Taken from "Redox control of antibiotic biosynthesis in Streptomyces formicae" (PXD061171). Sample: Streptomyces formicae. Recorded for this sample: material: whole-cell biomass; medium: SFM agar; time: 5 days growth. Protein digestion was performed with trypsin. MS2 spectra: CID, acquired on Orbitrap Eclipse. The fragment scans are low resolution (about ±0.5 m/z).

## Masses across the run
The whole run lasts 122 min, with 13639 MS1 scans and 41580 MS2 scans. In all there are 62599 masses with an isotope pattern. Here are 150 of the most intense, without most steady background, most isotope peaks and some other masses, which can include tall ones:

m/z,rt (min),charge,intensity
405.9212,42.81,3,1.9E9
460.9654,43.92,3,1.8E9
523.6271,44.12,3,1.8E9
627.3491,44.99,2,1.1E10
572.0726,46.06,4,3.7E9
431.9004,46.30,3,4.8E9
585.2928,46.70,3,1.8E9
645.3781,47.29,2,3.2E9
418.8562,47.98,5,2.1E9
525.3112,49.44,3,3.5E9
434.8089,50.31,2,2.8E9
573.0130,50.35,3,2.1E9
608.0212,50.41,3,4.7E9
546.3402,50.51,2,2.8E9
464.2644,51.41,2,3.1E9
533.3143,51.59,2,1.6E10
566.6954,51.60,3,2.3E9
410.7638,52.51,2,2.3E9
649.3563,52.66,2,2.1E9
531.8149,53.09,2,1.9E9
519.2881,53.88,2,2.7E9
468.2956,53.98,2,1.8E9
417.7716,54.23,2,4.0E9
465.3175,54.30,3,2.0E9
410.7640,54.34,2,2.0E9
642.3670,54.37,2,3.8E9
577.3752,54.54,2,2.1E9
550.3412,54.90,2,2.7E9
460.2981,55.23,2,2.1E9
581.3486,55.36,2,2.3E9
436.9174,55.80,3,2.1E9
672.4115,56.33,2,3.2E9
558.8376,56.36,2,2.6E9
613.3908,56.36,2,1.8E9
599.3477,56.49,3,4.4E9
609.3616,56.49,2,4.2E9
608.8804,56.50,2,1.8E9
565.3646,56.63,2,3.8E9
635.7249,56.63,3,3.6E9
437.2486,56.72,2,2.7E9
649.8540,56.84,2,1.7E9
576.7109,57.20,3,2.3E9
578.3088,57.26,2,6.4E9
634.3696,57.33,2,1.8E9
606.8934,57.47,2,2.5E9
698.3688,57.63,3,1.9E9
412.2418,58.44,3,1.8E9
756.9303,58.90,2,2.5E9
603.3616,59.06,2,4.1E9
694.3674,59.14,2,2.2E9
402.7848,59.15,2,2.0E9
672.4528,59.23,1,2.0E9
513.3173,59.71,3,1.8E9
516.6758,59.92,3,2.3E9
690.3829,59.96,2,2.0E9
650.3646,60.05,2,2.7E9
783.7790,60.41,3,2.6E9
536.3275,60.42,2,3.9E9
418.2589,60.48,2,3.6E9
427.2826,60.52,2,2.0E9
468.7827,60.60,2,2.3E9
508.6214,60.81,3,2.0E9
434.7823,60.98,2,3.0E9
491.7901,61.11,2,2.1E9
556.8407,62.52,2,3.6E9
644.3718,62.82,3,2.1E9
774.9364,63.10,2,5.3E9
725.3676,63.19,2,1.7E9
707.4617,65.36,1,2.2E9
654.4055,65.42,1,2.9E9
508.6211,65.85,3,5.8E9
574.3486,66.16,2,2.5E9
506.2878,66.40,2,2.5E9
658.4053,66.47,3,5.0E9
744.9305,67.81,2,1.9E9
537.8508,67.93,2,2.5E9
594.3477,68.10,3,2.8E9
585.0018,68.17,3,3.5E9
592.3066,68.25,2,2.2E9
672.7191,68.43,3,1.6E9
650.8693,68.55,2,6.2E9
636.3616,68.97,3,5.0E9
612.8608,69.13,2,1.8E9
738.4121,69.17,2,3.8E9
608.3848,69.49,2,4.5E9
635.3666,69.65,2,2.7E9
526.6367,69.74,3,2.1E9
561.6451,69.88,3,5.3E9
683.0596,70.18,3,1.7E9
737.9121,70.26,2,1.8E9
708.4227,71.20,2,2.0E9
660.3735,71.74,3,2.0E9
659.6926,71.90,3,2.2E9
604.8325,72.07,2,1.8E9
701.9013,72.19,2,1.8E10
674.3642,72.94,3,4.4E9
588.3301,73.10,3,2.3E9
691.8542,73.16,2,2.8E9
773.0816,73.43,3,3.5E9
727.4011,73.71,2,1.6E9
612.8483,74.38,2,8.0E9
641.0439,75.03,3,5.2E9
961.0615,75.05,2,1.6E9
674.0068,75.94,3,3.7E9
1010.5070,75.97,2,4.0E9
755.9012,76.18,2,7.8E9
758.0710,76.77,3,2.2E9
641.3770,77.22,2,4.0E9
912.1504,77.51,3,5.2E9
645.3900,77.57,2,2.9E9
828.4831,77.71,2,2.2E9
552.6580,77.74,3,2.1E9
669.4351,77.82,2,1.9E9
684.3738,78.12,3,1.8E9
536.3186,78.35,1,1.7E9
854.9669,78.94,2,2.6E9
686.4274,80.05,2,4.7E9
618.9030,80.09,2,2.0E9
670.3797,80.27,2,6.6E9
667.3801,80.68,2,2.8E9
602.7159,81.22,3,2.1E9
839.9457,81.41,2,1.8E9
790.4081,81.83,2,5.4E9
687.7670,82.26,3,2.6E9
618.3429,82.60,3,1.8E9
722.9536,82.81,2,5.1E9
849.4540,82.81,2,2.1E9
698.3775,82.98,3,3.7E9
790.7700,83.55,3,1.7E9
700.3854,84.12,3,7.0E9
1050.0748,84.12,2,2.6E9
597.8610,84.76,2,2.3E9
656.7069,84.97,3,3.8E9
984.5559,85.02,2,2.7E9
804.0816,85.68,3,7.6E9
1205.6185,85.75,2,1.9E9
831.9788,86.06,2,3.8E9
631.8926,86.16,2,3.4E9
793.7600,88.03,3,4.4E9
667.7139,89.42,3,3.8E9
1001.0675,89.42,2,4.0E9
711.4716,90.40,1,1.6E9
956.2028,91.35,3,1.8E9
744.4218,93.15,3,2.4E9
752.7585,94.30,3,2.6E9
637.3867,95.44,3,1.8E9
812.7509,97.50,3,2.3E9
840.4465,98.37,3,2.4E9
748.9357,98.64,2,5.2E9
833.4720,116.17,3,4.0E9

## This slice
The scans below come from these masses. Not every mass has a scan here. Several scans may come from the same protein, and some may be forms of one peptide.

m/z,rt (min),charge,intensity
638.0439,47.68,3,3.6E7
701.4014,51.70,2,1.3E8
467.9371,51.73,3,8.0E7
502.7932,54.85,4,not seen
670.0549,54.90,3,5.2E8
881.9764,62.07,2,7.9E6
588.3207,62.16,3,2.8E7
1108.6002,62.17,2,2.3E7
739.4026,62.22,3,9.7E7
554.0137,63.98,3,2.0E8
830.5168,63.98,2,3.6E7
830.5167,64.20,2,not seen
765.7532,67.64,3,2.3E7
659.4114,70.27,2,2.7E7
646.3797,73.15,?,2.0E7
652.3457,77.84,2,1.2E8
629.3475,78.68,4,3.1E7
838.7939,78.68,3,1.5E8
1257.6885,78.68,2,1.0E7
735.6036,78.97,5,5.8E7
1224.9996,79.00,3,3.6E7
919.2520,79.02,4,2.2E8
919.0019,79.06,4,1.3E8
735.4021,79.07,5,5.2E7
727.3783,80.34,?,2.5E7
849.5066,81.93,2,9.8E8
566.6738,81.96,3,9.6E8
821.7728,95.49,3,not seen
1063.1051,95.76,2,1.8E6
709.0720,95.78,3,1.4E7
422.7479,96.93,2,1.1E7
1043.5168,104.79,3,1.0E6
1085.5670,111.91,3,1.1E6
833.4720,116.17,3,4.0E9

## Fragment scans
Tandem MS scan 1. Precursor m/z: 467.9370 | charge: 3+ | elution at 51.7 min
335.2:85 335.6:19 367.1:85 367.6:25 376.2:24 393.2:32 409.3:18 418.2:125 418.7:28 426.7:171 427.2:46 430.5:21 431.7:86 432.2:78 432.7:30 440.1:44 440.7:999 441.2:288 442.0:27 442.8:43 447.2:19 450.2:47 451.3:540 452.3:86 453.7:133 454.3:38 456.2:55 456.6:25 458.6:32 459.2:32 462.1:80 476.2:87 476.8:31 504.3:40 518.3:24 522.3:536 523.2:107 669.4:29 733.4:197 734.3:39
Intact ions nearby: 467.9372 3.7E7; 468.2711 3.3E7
Ranked matches:
1. [TMTpro]-AQDNFAK[TMTpro] [0.98]
From: Secreted protein (KY5_4572c, A0A291QCS6)
Peaks accounted for: 440.7 b5 2+ | 451.3 y1 | 522.3 y2 | 733.4 b4 | 523.2 y2 isotope | 476.2 b6 2+ or a2 | 452.3 y1 isotope | 431.7 b5-H2O 2+ | 367.1 b4 2+ | 335.2 y3 2+ | 462.1 precursor-H2O 3+ | 734.3 b4 isotope | 669.4 y3 | 376.2 b1

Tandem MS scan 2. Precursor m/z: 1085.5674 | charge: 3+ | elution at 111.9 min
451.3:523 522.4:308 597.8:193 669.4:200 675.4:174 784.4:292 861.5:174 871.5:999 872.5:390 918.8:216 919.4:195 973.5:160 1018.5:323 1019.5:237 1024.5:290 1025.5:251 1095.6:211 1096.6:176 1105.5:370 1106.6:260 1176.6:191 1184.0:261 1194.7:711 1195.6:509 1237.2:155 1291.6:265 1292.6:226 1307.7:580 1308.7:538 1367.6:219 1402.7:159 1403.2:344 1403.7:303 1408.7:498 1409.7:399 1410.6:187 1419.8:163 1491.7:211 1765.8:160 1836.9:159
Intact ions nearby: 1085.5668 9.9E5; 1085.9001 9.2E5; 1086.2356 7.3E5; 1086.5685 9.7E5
Ranked matches:
1. [TMTpro]-AGEIWYAVLTGGELAQDASFSDFAK[TMTpro] [0.99]
From: Neutral metalloproteinase (KY5_2644, A0A291Q7R8)
Peaks accounted for: 871.5 y5 | 1194.7 b8 | 1307.7 b9 | 1308.7 b9 isotope | 451.3 y1 | 1195.6 b8 isotope | 1408.7 b10 | 1409.7 b10 isotope | 872.5 y5 isotope | 1105.5 y7 | 1403.2 b24 2+ | 1018.5 y6 | 522.4 y2 | 784.4 y4 | 1024.5 b6 | 1291.6 y9 | 1184.0 b20-H2O 2+ or b20-NH3 2+ | 1106.6 y7 isotope | 1019.5 y6 isotope | 1292.6 y9 isotope | 1367.6 b23 2+ | 918.8 b15 2+ | 1095.6 b7 | 669.4 y3 | 597.8 b8 2+ | 1176.6 y8 | 1096.6 b7 isotope | 675.4 b4 | 861.5 b5 | 1419.8 y10 | 973.5 b16-H2O 2+

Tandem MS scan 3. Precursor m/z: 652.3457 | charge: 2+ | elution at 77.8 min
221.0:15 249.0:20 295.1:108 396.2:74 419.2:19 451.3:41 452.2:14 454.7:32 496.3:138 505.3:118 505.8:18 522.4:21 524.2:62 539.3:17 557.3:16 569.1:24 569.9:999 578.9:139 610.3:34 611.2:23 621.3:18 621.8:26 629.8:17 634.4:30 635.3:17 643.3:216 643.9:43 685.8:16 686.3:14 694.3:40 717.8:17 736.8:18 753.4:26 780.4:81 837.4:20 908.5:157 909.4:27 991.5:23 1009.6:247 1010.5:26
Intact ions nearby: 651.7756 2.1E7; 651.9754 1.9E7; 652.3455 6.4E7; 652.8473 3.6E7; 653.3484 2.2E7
Ranked matches:
1. [TMTpro]-AYAGLGATFE [0.99]
From: Neutral metalloproteinase (KY5_2644, A0A291Q7R8)
Peaks accounted for: 1009.6 b8 | 643.3 precursor-H2O 2+ | 908.5 b7 | 295.1 y2 | 780.4 b5 | 396.2 y3 | 524.2 y5 | 694.3 y7 | 610.3 b3 | 909.4 b7 isotope | 1010.5 b8 isotope | 991.5 b8-H2O | 837.4 b6 | 539.3 b2

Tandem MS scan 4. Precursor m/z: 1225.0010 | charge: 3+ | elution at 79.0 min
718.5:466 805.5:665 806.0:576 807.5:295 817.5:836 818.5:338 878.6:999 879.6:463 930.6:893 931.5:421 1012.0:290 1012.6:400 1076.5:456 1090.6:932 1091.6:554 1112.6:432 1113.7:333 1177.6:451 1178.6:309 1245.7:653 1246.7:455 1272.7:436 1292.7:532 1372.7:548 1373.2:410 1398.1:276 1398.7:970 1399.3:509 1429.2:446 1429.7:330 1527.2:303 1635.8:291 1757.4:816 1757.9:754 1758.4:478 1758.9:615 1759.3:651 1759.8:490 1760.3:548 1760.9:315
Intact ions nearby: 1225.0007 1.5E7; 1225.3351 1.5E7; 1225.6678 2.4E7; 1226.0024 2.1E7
Ranked matches:
1. [TMTpro]-VENAVITVDYNGAGLAGDK[TMTpro]SPDAGELGK[TMTpro] [0.90]
From: Secreted protein (KY5_4572c, A0A291QCS6)
Peaks accounted for: 878.6 y6 | 1398.7 b22 2+ | 1090.6 y8 | 930.6 b6 | 817.5 b5 | 805.5 y10 2+ | 1245.7 b9 | 1091.6 y8 isotope | 1372.7 y22 2+ | 1292.7 b20 2+ | 718.5 b4 | 879.6 y6 isotope | 1076.5 y17 2+ | 1246.7 b9 isotope | 1177.6 y9 | 1429.2 y23 2+ | 1112.6 b8-H2O | 931.5 b6 isotope | 818.5 b5 isotope | 1113.7 b8-H2O isotope | 1178.6 y9 isotope | 1527.2 b25 2+ | 807.5 y5 | 1635.8 y27 2+ | 1012.0 y15 2+

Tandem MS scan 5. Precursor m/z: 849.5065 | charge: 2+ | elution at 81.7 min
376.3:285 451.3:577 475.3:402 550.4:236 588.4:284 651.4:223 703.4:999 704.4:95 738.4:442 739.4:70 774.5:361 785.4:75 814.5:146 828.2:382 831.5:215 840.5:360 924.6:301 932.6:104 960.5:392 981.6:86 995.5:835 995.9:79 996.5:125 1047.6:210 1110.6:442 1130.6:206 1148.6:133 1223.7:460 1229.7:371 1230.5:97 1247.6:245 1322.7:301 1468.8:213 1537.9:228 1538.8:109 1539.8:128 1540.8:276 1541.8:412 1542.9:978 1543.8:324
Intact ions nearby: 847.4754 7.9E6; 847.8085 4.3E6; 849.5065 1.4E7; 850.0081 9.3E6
Ranked matches:
1. [TMTpro]-AVIDAWSTVK[TMTpro] [0.99]
From: Neutral metalloproteinase (KY5_2644, A0A291Q7R8)
Peaks accounted for: 703.4 b4 | 995.5 y6 | 451.3 y1 | 1223.7 y8 | 738.4 y4 | 1110.6 y7 | 475.3 b2 | 960.5 b6 | 1229.7 b9-H2O | 774.5 b5 | 840.5 precursor-H2O 2+ | 924.6 y5 | 1322.7 y9 | 376.3 b1 | 588.4 b3 | 1247.6 b9 | 550.4 y2 | 651.4 y3 | 1047.6 b7 | 1130.6 b8-H2O | 1148.6 b8 | 932.6 a6 | 1230.5 b9-H2O isotope | 704.4 b4 isotope | 739.4 y4 isotope

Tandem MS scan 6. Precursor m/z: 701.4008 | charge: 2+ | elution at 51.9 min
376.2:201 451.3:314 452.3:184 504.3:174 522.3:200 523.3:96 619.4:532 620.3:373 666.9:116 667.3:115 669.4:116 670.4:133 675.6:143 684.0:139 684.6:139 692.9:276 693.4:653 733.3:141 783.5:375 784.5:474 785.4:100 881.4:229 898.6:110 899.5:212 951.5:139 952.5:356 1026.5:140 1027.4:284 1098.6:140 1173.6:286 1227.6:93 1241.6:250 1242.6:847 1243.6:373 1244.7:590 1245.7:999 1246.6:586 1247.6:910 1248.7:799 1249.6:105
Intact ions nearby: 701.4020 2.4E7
The same neutral mass as scan 1, at another charge and at about the same time. Shared peaks include scan 1's b1, b4, y1, y2 and y3.
Ranked matches:
1. [TMTpro]-AQDNFAK[TMTpro] [0.99]
From: Secreted protein (KY5_4572c, A0A291QCS6)
Peaks accounted for: 619.4 b3 | 783.5 y4 | 451.3 y1 | 881.4 y5-NH3 | 376.2 b1 | 522.3 y2 | 504.3 b2 | 733.3 b4 | 1026.5 y6 | 951.5 b6 | 669.4 y3 | 898.6 y5

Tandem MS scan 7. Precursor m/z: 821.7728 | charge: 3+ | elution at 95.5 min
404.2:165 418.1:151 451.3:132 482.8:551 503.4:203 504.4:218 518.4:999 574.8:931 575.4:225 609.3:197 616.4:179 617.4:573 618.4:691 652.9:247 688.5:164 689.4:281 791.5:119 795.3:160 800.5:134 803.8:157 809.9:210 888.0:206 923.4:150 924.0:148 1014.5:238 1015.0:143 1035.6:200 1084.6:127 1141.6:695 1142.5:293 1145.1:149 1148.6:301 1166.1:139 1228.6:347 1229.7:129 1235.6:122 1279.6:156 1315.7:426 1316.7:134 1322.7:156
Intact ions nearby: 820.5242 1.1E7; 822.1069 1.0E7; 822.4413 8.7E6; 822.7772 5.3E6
Ranked matches:
1. [TMTpro]-AVAAAEM[Oxidation]AISSPLLEASIDGAR [0.90]
From: Cell division protein FtsZ (ftsZ, A0A291Q5K3)
Peaks accounted for: 518.4 a3 | 574.8 b9 2+ | 1141.6 y11 | 618.4 y6 | 617.4 b4 | 482.8 b7 2+ | 1315.7 y13 | 1228.6 y12 | 1148.6 b9 | 1142.5 y11 isotope | 689.4 y7 | 652.9 b11-H2O 2+ | 1014.5 b18-H2O 2+ | 888.0 b15 2+ | 1035.6 b8 | 688.5 b5 | 1322.7 b11 | 418.1 y4 | 923.4 b16 2+ | 1145.1 b21 2+ | 800.5 y8-H2O or b6-NH3 | 1316.7 y13 isotope | 1229.7 y12 isotope | 1235.6 b10

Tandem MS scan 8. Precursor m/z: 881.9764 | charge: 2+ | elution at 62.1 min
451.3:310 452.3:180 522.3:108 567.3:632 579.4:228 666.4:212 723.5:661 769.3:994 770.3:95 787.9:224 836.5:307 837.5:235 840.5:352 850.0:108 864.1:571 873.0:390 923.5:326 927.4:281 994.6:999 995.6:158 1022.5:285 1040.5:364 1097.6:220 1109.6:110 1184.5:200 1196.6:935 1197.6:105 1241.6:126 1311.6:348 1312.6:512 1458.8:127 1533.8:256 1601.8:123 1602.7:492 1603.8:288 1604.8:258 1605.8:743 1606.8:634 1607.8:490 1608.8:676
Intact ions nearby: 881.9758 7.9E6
Ranked matches:
1. [TMTpro]-FDSDASLGSGAK[TMTpro] [0.99]
From: Secreted protein (KY5_4572c, A0A291QCS6)
Peaks accounted for: 994.6 y8 | 769.3 b4 | 1196.6 y10 | 723.5 y5 | 567.3 b2 | 1312.6 b11 | 873.0 precursor-H2O 2+ | 1040.5 b7 | 840.5 b5 | 1311.6 y11 | 923.5 y7 | 451.3 y1 | 836.5 y6 | 1022.5 b7-H2O | 927.4 b6 | 579.4 y3 | 1097.6 b8 | 666.4 y4 | 1184.5 b9 | 452.3 b1 | 995.6 y8 isotope | 1241.6 b10 | 1109.6 y9 | 522.3 y2 | 1197.6 y10 isotope | 770.3 b4 isotope

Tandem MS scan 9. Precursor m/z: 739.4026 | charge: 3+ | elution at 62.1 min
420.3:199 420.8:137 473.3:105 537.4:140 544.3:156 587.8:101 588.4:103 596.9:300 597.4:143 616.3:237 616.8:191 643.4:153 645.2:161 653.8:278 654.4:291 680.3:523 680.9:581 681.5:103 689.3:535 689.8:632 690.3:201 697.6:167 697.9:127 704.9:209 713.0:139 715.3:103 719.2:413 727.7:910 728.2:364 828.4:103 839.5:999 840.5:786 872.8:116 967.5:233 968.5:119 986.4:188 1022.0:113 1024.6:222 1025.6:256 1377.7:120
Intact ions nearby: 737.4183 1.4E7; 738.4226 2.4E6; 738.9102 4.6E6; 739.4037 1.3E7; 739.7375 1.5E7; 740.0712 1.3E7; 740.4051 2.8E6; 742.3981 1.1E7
Ranked matches:
1. [TMTpro]-VTAGEGGGTGTGGAPVVANIAR [0.90]
From: Cell division protein FtsZ (ftsZ, A0A291Q5K3)
Peaks accounted for: 839.5 y8 | 727.7 y17 2+ | 689.8 b14 2+ | 680.3 b14-H2O 2+ | 596.9 b11 2+ | 653.8 b13 2+ | 616.3 b12-H2O 2+ | 967.5 y10 | 1024.6 y11 | 420.3 y8 2+ | 986.4 b20 2+ | 544.3 y5 | 643.4 y6 | 1377.7 b14 | 968.5 y10 isotope | 872.8 b18 2+ | 1022.0 b21 2+ | 473.3 y4 | 587.8 b11-H2O 2+

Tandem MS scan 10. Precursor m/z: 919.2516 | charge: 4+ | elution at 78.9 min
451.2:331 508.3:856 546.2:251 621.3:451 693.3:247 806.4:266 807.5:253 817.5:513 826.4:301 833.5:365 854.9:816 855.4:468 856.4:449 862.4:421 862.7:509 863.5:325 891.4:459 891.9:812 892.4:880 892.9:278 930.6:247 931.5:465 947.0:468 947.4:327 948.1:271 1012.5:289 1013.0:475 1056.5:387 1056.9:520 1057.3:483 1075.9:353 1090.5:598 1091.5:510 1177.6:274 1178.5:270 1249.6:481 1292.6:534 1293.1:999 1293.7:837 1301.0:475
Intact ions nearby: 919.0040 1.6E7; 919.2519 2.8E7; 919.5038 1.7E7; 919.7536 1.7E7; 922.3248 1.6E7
Compared with scan 4, this peptide measures about 1.00 Da heavier. The peaks in common include scan 4's b5, b6, b20 2+, y8 and y9.
Ranked matches:
1. [TMTpro]-VENAVITVDYN[Deamidated]GAGLAGDK[TMTpro]SPDAGELGK[TMTpro] [0.80]
From: Secreted protein (KY5_4572c, A0A291QCS6), if the peptide is right
Peaks accounted for: 1293.1 b20 2+ | 508.3 y2 | 854.9 b14 2+ | 1090.5 y8 | 817.5 b5 | 1091.5 y8 isotope | 1249.6 b19 2+ | 947.0 b16 2+ | 621.3 y3 | 1075.9 y17 2+ | 451.2 y1 | 1012.5 y15 2+ | 1177.6 y9 | 546.2 y8 2+ | 930.6 b6

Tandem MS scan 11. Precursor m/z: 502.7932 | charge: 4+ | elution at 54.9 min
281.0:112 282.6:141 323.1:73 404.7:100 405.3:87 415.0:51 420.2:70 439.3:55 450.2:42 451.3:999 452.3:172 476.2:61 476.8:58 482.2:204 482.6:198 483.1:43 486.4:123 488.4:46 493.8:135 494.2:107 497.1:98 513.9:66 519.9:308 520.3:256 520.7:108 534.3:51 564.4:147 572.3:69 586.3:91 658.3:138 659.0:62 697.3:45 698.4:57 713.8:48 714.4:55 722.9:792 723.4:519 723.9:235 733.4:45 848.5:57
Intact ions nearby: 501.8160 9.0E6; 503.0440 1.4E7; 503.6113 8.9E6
Ranked matches:
1. [TMTpro]-AK[TMTpro]YGDGDELK[TMTpro] [0.99]
From: Neutral metalloproteinase (KY5_2644, A0A291Q7R8)
Peaks accounted for: 451.3 y1 | 722.9 b8 2+ | 452.3 y1 isotope | 564.4 y2 | 282.6 y2 2+ | 658.3 b7 2+ | 486.4 b3 2+ | 404.7 b2 2+ or y4 2+ | 572.3 b5 2+ | 848.5 y5-NH3

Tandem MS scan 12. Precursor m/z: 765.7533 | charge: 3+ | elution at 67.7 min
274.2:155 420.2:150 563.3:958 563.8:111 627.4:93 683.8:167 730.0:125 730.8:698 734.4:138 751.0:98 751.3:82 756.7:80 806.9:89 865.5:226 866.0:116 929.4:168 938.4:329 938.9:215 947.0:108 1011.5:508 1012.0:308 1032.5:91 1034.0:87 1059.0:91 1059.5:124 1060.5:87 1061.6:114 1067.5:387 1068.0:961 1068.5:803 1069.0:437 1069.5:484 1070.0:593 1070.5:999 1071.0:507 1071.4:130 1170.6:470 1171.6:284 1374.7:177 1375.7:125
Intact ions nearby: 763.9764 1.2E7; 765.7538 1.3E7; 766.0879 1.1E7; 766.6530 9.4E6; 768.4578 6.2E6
Ranked matches:
1. [TMTpro]-DTK[TMTpro]GDAGLTYVYEVR [0.99]
From: Ring canal kelch-like protein (KY5_0169, A0A291Q108)
Peaks accounted for: 563.3 b5 2+ | 1011.5 b13 2+ | 1170.6 y10 | 938.4 y14 2+ | 1171.6 y10 isotope | 865.5 b11 2+ | 929.4 y7 | 683.8 b8 2+ | 274.2 y2 | 420.2 b1 | 734.4 b9 2+ | 947.0 b12 2+ | 627.4 b7 2+ | 806.9 b10-H2O 2+

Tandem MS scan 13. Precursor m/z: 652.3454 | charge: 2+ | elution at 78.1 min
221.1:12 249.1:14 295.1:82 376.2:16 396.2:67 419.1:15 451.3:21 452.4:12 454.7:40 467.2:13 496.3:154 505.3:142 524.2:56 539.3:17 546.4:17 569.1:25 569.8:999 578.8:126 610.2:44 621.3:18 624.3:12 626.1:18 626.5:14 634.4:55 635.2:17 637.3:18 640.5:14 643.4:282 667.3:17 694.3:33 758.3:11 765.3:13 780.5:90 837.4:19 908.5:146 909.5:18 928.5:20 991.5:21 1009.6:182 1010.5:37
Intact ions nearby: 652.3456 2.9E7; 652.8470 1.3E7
The same precursor as scan 3 and at about the same time. Shared peaks include that scan's b5, b6, b7, b8, y2, y3, y5 and y7.
Ranked matches:
1. [TMTpro]-AYAGLGATFE [0.99]
From: Neutral metalloproteinase (KY5_2644, A0A291Q7R8)
Peaks accounted for: 643.4 precursor-H2O 2+ | 1009.6 b8 | 908.5 b7 | 780.5 b5 | 295.1 y2 | 396.2 y3 | 524.2 y5 | 610.2 b3 | 1010.5 b8 isotope | 694.3 y7 | 991.5 b8-H2O | 837.4 b6 | 909.5 b7 isotope

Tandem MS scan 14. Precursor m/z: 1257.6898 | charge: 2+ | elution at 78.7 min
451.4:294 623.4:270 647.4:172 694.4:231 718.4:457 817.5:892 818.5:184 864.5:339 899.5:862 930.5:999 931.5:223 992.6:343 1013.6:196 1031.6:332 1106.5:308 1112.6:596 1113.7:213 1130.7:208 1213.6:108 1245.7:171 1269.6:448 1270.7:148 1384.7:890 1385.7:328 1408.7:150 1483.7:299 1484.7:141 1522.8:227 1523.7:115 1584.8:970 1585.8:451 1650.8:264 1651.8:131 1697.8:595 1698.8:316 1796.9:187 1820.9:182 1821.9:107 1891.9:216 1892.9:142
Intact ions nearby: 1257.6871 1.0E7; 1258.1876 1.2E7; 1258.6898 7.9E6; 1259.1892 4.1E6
Relative to scan 4, the neutral mass is about 1158.62 Da lighter. The peaks in common include that scan's b4, b5, b6 and b9.
Ranked matches:
1. [TMTpro]-VENAVITVDYNGAGLAGDK[TMTpro] [0.99]
From: Secreted protein (KY5_4572c, A0A291QCS6)
Peaks accounted for: 930.5 b6 | 1584.8 y13 | 817.5 b5 | 1384.7 y11 | 1112.6 b8-H2O | 1697.8 y14 | 718.4 b4 | 1585.8 y13 isotope | 1269.6 y10 | 992.6 y8 | 864.5 y6 | 1031.6 b7 | 1385.7 y11 isotope | 1698.8 y14 isotope | 1106.5 y9 | 1483.7 y12 | 451.4 y1 | 623.4 y3 | 1650.8 b13 | 694.4 y4 | 1522.8 b11 | 931.5 b6 isotope | 1891.9 b16 | 1130.7 b8 | 1013.6 b7-H2O | 1796.9 y15 | 818.5 b5 isotope | 1820.9 b15 | 647.4 b3 | 1245.7 b9 | 1408.7 b10 | 1270.7 y10 isotope | 1892.9 b16 isotope | 1484.7 y12 isotope | 1651.8 b13 isotope | 1523.7 b11 isotope | 1821.9 b15 isotope

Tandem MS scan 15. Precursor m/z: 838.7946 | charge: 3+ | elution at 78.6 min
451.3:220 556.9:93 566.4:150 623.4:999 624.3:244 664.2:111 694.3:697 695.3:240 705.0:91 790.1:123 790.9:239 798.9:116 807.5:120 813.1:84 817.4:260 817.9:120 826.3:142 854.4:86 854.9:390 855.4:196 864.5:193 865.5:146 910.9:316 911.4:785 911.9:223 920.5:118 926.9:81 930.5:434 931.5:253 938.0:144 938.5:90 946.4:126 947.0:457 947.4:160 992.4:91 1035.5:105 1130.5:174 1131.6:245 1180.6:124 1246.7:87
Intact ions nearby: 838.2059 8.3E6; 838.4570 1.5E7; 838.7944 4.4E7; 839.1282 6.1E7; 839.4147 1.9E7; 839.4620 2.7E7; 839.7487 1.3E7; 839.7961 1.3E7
Same neutral mass as scan 14, at another charge and at about the same time. Recurring here: that scan's b6, b8, y1, y3, y4, y6 and y8.
Ranked matches:
1. [TMTpro]-VENAVITVDYNGAGLAGDK[TMTpro] [0.99]
From: Secreted protein (KY5_4572c, A0A291QCS6)
Peaks accounted for: 623.4 y3 | 911.4 b15 2+ | 694.3 y4 | 947.0 b16 2+ | 930.5 b6 | 854.9 b14 2+ | 931.5 b6 isotope | 624.3 y3 isotope | 695.3 y4 isotope | 790.9 b12 2+ | 451.3 y1 | 864.5 y6 | 1130.5 b8 | 566.4 y2 | 807.5 y5 | 992.4 y8 | 705.0 b10 2+

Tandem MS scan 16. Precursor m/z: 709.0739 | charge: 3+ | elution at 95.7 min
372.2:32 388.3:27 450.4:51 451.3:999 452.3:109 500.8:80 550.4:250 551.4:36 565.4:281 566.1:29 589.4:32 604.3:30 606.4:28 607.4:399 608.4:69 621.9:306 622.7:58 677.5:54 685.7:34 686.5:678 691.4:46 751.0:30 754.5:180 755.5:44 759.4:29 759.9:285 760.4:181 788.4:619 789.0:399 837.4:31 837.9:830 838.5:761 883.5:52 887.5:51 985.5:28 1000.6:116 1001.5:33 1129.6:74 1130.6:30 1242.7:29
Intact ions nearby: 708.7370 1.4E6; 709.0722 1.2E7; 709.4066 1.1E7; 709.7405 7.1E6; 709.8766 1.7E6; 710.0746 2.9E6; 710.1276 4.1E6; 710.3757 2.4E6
Ranked matches:
1. [TMTpro]-ALDPDAIELEFGVK[TMTpro] [0.99]
From: Trypsin-co-occurring domain-containing protein (KY5_6889, A0A291QK50)
Peaks accounted for: 451.3 y1 | 837.9 b13 2+ | 686.5 b10 2+ | 788.4 b12 2+ | 607.4 y3 | 621.9 b9 2+ | 759.9 b11 2+ | 565.4 b8 2+ | 550.4 y2 | 754.5 y4 | 1000.6 b7 | 452.3 y1 isotope | 500.8 b7 2+ | 1129.6 b8 | 608.4 y3 isotope | 677.5 b10-H2O 2+ | 883.5 y5 | 887.5 b6 | 755.5 y4 isotope | 551.4 y2 isotope | 1001.5 b7 isotope | 589.4 y3-H2O | 604.3 b3 | 1130.6 b8 isotope | 751.0 b11-H2O 2+ | 1242.7 b9

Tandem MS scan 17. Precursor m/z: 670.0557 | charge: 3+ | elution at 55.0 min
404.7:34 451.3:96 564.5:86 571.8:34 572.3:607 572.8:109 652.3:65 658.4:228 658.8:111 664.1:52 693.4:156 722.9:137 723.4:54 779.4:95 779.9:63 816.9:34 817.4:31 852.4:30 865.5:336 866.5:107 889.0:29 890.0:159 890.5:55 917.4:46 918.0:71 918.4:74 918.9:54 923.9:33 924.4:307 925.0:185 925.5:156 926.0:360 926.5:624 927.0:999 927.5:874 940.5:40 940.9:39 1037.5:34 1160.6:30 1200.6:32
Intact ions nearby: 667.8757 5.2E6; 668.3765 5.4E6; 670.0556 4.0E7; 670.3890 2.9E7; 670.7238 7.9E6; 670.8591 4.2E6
The same neutral mass as scan 11, in a different charge state and at about the same time. Recurring here: scan 11's b5 2+, b7 2+, b8 2+, y1 and y2.
Ranked matches:
1. [TMTpro]-AK[TMTpro]YGDGDELK[TMTpro] [0.99]
From: Neutral metalloproteinase (KY5_2644, A0A291Q7R8)
Peaks accounted for: 572.3 b5 2+ | 865.5 y5 | 658.4 b7 2+ | 693.4 y3 | 722.9 b8 2+ | 866.5 y5 isotope | 451.3 y1 | 779.4 b9 2+ | 564.5 y2 | 816.9 y9 2+ | 1037.5 y7

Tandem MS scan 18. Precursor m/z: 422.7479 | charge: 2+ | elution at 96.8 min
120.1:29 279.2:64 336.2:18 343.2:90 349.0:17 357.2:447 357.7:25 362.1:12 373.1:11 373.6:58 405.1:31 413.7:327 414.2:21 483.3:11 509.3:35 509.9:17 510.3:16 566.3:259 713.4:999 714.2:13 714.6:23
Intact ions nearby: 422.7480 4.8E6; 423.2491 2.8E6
Ranked matches: unassigned

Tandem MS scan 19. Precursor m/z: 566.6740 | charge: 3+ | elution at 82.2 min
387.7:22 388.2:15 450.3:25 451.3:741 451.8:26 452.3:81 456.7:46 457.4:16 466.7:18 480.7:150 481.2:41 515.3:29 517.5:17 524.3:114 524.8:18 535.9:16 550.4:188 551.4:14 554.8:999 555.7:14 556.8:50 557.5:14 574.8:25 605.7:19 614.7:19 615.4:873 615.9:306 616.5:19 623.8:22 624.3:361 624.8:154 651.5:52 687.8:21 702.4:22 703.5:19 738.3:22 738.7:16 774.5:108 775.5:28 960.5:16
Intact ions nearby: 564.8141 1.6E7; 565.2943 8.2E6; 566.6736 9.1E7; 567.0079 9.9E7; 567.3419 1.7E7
Same neutral mass as scan 5, at another charge. The peaks in common include that scan's b5, b6, y1, y2 and y3.
Ranked matches:
1. [TMTpro]-AVIDAWSTVK[TMTpro] [0.99]
From: Neutral metalloproteinase (KY5_2644, A0A291Q7R8)
Peaks accounted for: 615.4 b9-H2O 2+ | 451.3 y1 | 624.3 b9 2+ | 550.4 y2 | 480.7 b6 2+ | 524.3 b7 2+ | 774.5 b5 | 651.5 y3 | 515.3 b7-H2O 2+ | 775.5 b5 isotope | 574.8 b8 2+ | 387.7 b5 2+ | 960.5 b6 | 551.4 y2 isotope

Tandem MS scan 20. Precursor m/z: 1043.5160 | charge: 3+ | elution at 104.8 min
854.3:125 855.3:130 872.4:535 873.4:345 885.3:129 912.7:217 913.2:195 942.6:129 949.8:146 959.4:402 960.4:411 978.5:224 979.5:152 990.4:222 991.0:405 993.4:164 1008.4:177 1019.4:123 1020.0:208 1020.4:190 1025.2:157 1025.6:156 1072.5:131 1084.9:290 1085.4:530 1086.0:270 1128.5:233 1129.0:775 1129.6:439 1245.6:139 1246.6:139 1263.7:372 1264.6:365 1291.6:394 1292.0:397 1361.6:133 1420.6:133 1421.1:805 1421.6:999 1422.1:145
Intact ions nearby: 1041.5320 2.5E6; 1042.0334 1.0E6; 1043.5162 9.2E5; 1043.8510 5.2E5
Ranked matches:
1. [TMTpro]-YYYAIATLGEDGFESALSPEVSATPTA at M+1 [0.60]
From: Ring canal kelch-like protein (KY5_0169, A0A291Q108), if the peptide is right
Peaks accounted for: 1421.1 b24 2+ | 1129.0 b18 2+ | 872.4 y9 | 1085.4 b17 2+ | 959.4 y10 | 1291.6 b21 2+ | 1263.7 b8 | 1264.6 b8 isotope | 873.4 y9 isotope | 978.5 b5 | 993.4 b15 2+ | 979.5 b5 isotope | 949.8 b14 2+ | 1245.6 b8-H2O | 1072.5 y11 | 885.3 b13 2+ | 1019.4 b16-H2O 2+

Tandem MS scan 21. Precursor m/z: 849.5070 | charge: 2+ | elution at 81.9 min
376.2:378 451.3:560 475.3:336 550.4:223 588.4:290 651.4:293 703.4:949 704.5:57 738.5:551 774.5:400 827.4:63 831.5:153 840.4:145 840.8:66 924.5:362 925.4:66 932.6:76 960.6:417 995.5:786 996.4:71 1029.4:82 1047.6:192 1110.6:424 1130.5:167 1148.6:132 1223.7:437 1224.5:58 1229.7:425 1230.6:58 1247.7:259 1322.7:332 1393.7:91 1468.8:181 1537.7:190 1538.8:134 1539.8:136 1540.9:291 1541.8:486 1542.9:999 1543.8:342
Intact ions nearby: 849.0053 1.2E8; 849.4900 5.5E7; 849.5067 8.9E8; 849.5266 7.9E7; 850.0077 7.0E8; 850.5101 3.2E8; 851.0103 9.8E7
The same neutral mass as scan 19, at another charge and at about the same time. Shared peaks include that scan's b5, b6, y1, y2 and y3.
Ranked matches:
1. [TMTpro]-AVIDAWSTVK[TMTpro] [0.99]
From: Neutral metalloproteinase (KY5_2644, A0A291Q7R8)
Peaks accounted for: 703.4 b4 | 995.5 y6 | 451.3 y1 | 738.5 y4 | 1223.7 y8 | 1229.7 b9-H2O | 1110.6 y7 | 960.6 b6 | 774.5 b5 | 376.2 b1 | 924.5 y5 | 475.3 b2 | 1322.7 y9 | 651.4 y3 | 588.4 b3 | 1247.7 b9 | 550.4 y2 | 1047.6 b7 | 1130.5 b8-H2O | 840.4 precursor-H2O 2+ | 1148.6 b8 | 1029.4 b7-H2O | 932.6 a6 | 996.4 y6 isotope | 925.4 y5 isotope | 1230.6 b9-H2O isotope | 1224.5 y8 isotope | 704.5 b4 isotope

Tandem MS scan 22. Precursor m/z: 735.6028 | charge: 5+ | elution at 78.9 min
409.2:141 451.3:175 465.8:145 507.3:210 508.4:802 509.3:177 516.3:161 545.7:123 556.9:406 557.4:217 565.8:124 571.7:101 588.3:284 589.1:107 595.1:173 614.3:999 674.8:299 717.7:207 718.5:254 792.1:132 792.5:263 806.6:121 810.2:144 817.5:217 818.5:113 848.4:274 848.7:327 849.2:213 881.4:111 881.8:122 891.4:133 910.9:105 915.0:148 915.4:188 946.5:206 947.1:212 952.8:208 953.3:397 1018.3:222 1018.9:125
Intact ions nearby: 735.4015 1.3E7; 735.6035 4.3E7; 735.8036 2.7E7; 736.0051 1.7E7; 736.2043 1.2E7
Ranked matches:
1. [TMTpro]-VENAVITVDYNGAGLAGDK[TMTpro]SPDAGELGK[TMTpro] at M+1 [0.90]
From: Secreted protein (KY5_4572c, A0A291QCS6)
Peaks accounted for: 508.4 y2 | 953.3 y23 3+ | 848.7 y20 3+ | 718.5 b4 | 817.5 b5 | 946.5 b16 2+ | 915.4 y22 3+ | 509.3 y2 isotope | 451.3 y1 | 818.5 b5 isotope | 910.9 b15 2+

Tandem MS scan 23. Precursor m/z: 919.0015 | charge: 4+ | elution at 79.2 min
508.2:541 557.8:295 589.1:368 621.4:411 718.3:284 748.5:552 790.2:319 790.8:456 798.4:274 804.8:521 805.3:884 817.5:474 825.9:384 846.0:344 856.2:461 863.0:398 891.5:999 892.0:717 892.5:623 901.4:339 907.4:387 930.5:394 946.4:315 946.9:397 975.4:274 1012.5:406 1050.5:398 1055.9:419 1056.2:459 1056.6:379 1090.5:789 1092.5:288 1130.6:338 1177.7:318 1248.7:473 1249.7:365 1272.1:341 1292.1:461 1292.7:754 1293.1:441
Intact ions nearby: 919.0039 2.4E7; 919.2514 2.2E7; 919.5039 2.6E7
Same neutral mass as scan 4, in a different charge state and at about the same time. Shared peaks include scan 4's b4, b5, b6, b20 2+, y8, y9 and y15 2+.
Ranked matches:
1. [TMTpro]-VENAVITVDYNGAGLAGDK[TMTpro]SPDAGELGK[TMTpro] [0.90]
From: Secreted protein (KY5_4572c, A0A291QCS6)
Peaks accounted for: 1090.5 y8 | 1292.7 b20 2+ | 508.2 y2 | 817.5 b5 | 1248.7 b19 2+ | 621.4 y3 | 1012.5 y15 2+ | 946.9 b16 2+ | 930.5 b6 | 1272.1 y20 2+ | 1130.6 b8 | 1177.7 y9 | 718.3 b4

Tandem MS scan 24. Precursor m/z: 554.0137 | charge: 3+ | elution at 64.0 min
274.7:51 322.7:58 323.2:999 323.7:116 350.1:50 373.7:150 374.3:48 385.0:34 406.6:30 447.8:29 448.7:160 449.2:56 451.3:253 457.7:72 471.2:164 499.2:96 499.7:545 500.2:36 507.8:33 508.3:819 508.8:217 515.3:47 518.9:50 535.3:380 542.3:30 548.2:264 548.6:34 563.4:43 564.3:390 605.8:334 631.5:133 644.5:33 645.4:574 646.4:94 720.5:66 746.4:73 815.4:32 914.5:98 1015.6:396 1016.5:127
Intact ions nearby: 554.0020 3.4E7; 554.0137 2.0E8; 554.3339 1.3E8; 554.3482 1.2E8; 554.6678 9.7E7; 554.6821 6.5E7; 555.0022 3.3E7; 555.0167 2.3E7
Ranked matches:
1. [TMTpro]-VVGAPSVTPPK[TMTpro] [0.99]
From: Neutral metalloproteinase (KY5_2644, A0A291Q7R8)
Peaks accounted for: 323.2 y3 2+ | 508.3 b8 2+ | 645.4 y3 | 1015.6 b8 | 605.8 b10 2+ | 451.3 y1 | 448.7 b7-H2O 2+ | 373.7 y4 2+ | 631.5 b4 | 1016.5 b8 isotope | 914.5 b7 | 499.2 b8-H2O 2+ | 646.4 y3 isotope | 746.4 y4 | 274.7 y2 2+ | 515.3 y7 2+ | 815.4 b6

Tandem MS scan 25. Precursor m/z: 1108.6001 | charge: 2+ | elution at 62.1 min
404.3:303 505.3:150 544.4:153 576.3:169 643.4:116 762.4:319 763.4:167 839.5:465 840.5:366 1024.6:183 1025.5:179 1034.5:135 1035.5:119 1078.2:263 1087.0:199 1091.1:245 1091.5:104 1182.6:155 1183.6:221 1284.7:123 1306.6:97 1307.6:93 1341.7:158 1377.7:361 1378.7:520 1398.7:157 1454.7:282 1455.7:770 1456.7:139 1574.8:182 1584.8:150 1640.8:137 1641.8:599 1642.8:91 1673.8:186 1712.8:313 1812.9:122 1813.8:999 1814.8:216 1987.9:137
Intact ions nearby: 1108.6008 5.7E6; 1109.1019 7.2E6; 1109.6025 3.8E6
Same neutral mass as scan 9, at another charge and at about the same time. The peaks in common include that scan's b14, y5, y6, y8 and y11.
Ranked matches:
1. [TMTpro]-VTAGEGGGTGTGGAPVVANIAR [0.99]
From: Cell division protein FtsZ (ftsZ, A0A291Q5K3)
Peaks accounted for: 839.5 y8 | 1377.7 b14 | 762.4 b5 | 404.3 b1 | 1454.7 y17 | 1024.6 y11 | 576.3 b3 | 763.4 b5 isotope | 1182.6 y13 | 544.4 y5 | 505.3 b2 | 1640.8 y19 | 1034.5 b9 | 1812.9 y21 | 643.4 y6 | 1091.5 b10 | 1306.6 b13 | 1307.6 b13 isotope

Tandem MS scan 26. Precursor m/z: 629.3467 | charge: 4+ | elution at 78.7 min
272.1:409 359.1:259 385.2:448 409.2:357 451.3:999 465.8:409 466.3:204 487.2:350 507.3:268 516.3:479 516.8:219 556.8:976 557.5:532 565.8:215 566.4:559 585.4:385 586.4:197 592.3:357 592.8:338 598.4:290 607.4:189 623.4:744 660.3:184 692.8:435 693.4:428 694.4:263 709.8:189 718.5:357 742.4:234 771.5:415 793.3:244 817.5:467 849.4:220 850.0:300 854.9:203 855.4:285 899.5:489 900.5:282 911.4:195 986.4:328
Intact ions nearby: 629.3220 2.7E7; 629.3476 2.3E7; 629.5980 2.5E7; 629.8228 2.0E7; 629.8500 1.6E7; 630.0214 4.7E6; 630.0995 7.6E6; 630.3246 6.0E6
Same neutral mass as scan 15, in a different charge state and at about the same time. The peaks in common include scan 15's b14 2+, b15 2+, y1, y2 and y3.
Ranked matches:
1. [TMTpro]-VENAVITVDYNGAGLAGDK[TMTpro] [0.99]
From: Secreted protein (KY5_4572c, A0A291QCS6)
Peaks accounted for: 451.3 y1 | 623.4 y3 | 566.4 y2 | 899.5 y15 2+ | 817.5 b5 | 692.8 y11 2+ | 718.5 b4 | 793.3 y13 2+ | 742.4 y12 2+ | 849.4 y14 2+ | 854.9 b14 2+ | 911.4 b15 2+

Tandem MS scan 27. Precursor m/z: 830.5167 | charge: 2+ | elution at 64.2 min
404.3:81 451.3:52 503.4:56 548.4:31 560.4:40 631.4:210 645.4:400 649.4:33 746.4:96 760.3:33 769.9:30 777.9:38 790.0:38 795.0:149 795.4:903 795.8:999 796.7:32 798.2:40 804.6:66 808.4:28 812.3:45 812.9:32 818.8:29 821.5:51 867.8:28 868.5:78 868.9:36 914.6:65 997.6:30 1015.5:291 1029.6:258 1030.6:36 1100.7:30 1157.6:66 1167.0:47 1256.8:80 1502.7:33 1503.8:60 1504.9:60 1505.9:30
The same neutral mass as scan 24, in a different charge state and at about the same time. Shared peaks include that scan's b4, b8, y1, y3 and y4.
Ranked matches:
1. [TMTpro]-VVGAPSVTPPK[TMTpro] [0.99]
From: Neutral metalloproteinase (KY5_2644, A0A291Q7R8)
Peaks accounted for: 645.4 y3 | 1015.5 b8 | 1029.6 y7 | 631.4 b4 | 746.4 y4 | 404.3 b1 | 1256.8 y10 | 1157.6 y9 | 503.4 b2 | 451.3 y1 | 821.5 precursor-H2O 2+ | 560.4 b3 | 1030.6 y7 isotope | 548.4 y2 | 997.6 b8-H2O | 1100.7 y8

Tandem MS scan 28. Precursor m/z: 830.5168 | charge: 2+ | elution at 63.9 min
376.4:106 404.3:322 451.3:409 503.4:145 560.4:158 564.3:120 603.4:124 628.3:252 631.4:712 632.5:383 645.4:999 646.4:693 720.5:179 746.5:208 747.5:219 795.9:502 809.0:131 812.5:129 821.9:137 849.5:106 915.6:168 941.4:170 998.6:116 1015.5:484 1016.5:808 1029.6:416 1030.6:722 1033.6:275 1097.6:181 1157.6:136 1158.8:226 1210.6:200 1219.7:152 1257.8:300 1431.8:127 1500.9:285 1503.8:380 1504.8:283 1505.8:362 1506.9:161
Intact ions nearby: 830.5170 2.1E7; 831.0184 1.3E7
Same precursor as scan 27 and at about the same time. Shared peaks include scan 27's b3, b4, b8, y1, y3, y4, y7 and y9.
Ranked matches:
1. [TMTpro]-VVGAPSVTPPK[TMTpro] [0.99]
From: Neutral metalloproteinase (KY5_2644, A0A291Q7R8)
Peaks accounted for: 645.4 y3 | 631.4 b4 | 1015.5 b8 | 1029.6 y7 | 451.3 y1 | 632.5 b4 isotope | 404.3 b1 | 628.3 y3-NH3 | 746.5 y4 | 915.6 y6-NH3 | 560.4 b3 | 503.4 b2 | 1157.6 y9 | 603.4 a4 | 376.4 a1

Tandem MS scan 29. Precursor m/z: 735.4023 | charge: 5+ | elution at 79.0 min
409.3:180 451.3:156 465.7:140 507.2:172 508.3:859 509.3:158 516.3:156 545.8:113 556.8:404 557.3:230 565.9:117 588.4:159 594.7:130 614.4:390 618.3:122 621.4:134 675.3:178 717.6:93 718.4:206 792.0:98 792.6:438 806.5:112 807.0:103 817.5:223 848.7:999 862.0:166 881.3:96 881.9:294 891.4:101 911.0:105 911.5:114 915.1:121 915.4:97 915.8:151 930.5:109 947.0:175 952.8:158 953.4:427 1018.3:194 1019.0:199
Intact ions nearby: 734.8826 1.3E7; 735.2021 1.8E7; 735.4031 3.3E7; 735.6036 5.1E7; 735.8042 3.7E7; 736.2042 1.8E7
Same neutral mass as scan 23, at another charge and at about the same time. The peaks in common include that scan's b4, b5, b6, y2 and y3.
Ranked matches:
1. [TMTpro]-VENAVITVDYNGAGLAGDK[TMTpro]SPDAGELGK[TMTpro] [0.90]
From: Secreted protein (KY5_4572c, A0A291QCS6)
Peaks accounted for: 848.7 y20 3+ | 508.3 y2 | 817.5 b5 | 718.4 b4 | 947.0 b16 2+ or y23-H2O 3+ | 509.3 y2 isotope | 451.3 y1 | 621.4 y3 | 545.8 y8 2+ | 930.5 b6 | 911.0 b15 2+

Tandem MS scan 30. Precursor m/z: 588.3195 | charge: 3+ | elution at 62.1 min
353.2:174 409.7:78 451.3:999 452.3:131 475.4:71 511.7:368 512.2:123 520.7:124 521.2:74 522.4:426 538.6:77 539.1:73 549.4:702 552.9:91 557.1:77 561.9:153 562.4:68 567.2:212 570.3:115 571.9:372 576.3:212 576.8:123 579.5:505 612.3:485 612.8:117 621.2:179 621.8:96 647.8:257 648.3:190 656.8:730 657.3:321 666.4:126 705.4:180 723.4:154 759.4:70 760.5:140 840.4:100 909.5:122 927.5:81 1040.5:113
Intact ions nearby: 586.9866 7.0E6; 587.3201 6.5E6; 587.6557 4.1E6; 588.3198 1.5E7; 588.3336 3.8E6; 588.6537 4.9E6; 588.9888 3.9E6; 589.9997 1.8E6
Same neutral mass as scan 8, in a different charge state and at about the same time. Shared peaks include that scan's b5, b6, b7, y1, y2, y3, y4 and y5.
Ranked matches:
1. [TMTpro]-FDSDASLGSGAK[TMTpro] [0.99]
From: Secreted protein (KY5_4572c, A0A291QCS6)
Peaks accounted for: 451.3 y1 | 549.4 b8 2+ | 579.5 y3 | 612.3 b10-H2O 2+ | 522.4 y2 | 511.7 b7-H2O 2+ | 657.3 b11 2+ | 567.2 b2 | 705.4 y5-H2O | 621.2 b10 2+ | 723.4 y5 | 666.4 y4 | 520.7 b7 2+ | 909.5 b6-H2O | 1040.5 b7 | 840.4 b5 | 927.5 b6 | 409.7 y6-H2O 2+ | 562.4 y3-NH3

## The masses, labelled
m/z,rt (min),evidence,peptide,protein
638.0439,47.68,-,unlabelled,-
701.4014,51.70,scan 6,[TMTpro]-AQDNFAK[TMTpro],Secreted protein (A0A291QCS6)
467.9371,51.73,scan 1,[TMTpro]-AQDNFAK[TMTpro],Secreted protein (A0A291QCS6)
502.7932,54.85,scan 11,[TMTpro]-AK[TMTpro]YGDGDELK[TMTpro],Neutral metalloproteinase (A0A291Q7R8)
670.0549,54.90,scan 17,[TMTpro]-AK[TMTpro]YGDGDELK[TMTpro],Neutral metalloproteinase (A0A291Q7R8)
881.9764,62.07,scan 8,[TMTpro]-FDSDASLGSGAK[TMTpro],Secreted protein (A0A291QCS6)
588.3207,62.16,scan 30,[TMTpro]-FDSDASLGSGAK[TMTpro],Secreted protein (A0A291QCS6)
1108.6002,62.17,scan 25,[TMTpro]-VTAGEGGGTGTGGAPVVANIAR,ftsZ
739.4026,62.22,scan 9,[TMTpro]-VTAGEGGGTGTGGAPVVANIAR,ftsZ
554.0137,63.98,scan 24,[TMTpro]-VVGAPSVTPPK[TMTpro],Neutral metalloproteinase (A0A291Q7R8)
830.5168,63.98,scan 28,[TMTpro]-VVGAPSVTPPK[TMTpro],Neutral metalloproteinase (A0A291Q7R8)
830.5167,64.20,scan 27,[TMTpro]-VVGAPSVTPPK[TMTpro],Neutral metalloproteinase (A0A291Q7R8)
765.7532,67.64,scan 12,[TMTpro]-DTK[TMTpro]GDAGLTYVYEVR,Ring canal kelch-like protein (A0A291Q108)
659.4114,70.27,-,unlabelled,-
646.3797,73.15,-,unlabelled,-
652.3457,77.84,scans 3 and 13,[TMTpro]-AYAGLGATFE,Neutral metalloproteinase (A0A291Q7R8)
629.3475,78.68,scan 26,[TMTpro]-VENAVITVDYNGAGLAGDK[TMTpro],Secreted protein (A0A291QCS6)
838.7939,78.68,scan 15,[TMTpro]-VENAVITVDYNGAGLAGDK[TMTpro],Secreted protein (A0A291QCS6)
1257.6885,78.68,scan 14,[TMTpro]-VENAVITVDYNGAGLAGDK[TMTpro],Secreted protein (A0A291QCS6)
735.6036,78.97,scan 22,[TMTpro]-VENAVITVDYNGAGLAGDK[TMTpro]SPDAGELGK[TMTpro] at M+1,Secreted protein (A0A291QCS6)
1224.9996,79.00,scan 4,[TMTpro]-VENAVITVDYNGAGLAGDK[TMTpro]SPDAGELGK[TMTpro],Secreted protein (A0A291QCS6)
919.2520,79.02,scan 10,[TMTpro]-VENAVITVDYN[Deamidated]GAGLAGDK[TMTpro]SPDAGELGK[TMTpro] (uncertain),"Secreted protein (A0A291QCS6), if the peptide is right"
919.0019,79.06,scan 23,[TMTpro]-VENAVITVDYNGAGLAGDK[TMTpro]SPDAGELGK[TMTpro],Secreted protein (A0A291QCS6)
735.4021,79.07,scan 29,[TMTpro]-VENAVITVDYNGAGLAGDK[TMTpro]SPDAGELGK[TMTpro],Secreted protein (A0A291QCS6)
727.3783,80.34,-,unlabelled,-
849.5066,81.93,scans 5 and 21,[TMTpro]-AVIDAWSTVK[TMTpro],Neutral metalloproteinase (A0A291Q7R8)
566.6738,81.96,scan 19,[TMTpro]-AVIDAWSTVK[TMTpro],Neutral metalloproteinase (A0A291Q7R8)
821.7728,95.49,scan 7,[TMTpro]-AVAAAEM[Oxidation]AISSPLLEASIDGAR,ftsZ
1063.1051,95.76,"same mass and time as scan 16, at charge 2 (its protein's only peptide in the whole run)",[TMTpro]-ALDPDAIELEFGVK[TMTpro],Trypsin-co-occurring domain-containing protein (A0A291QK50) (rests on one peptide)
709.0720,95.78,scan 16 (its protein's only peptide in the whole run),[TMTpro]-ALDPDAIELEFGVK[TMTpro],Trypsin-co-occurring domain-containing protein (A0A291QK50) (rests on one peptide)
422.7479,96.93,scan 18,unlabelled,-
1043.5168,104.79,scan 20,[TMTpro]-YYYAIATLGEDGFESALSPEVSATPTA at M+1 (uncertain),"Ring canal kelch-like protein (A0A291Q108), if the peptide is right"
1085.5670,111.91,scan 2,[TMTpro]-AGEIWYAVLTGGELAQDASFSDFAK[TMTpro],Neutral metalloproteinase (A0A291Q7R8)
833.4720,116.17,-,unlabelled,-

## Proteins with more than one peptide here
- Scans 1, 4, 6, 8, 14, 15, 22, 23, 26, 29 and 30: 4 peptides of Secreted protein (KY5_4572c, A0A291QCS6). These scans cover residues 136-147, 149-155 and 204-231 of its 311 residues. Scan 10 may belong here too.
- Scans 2, 3, 5, 11, 13, 17, 19, 21, 24, 27 and 28: 5 peptides of Neutral metalloproteinase (KY5_2644, A0A291Q7R8). These scans cover residues 63-73, 114-123, 310-334 and 342-361 of its 366 residues.
- Scans 7, 9 and 25: 2 peptides of Cell division protein FtsZ (ftsZ, A0A291Q5K3). These scans cover residues 98-119 and 234-255 of its 406 residues.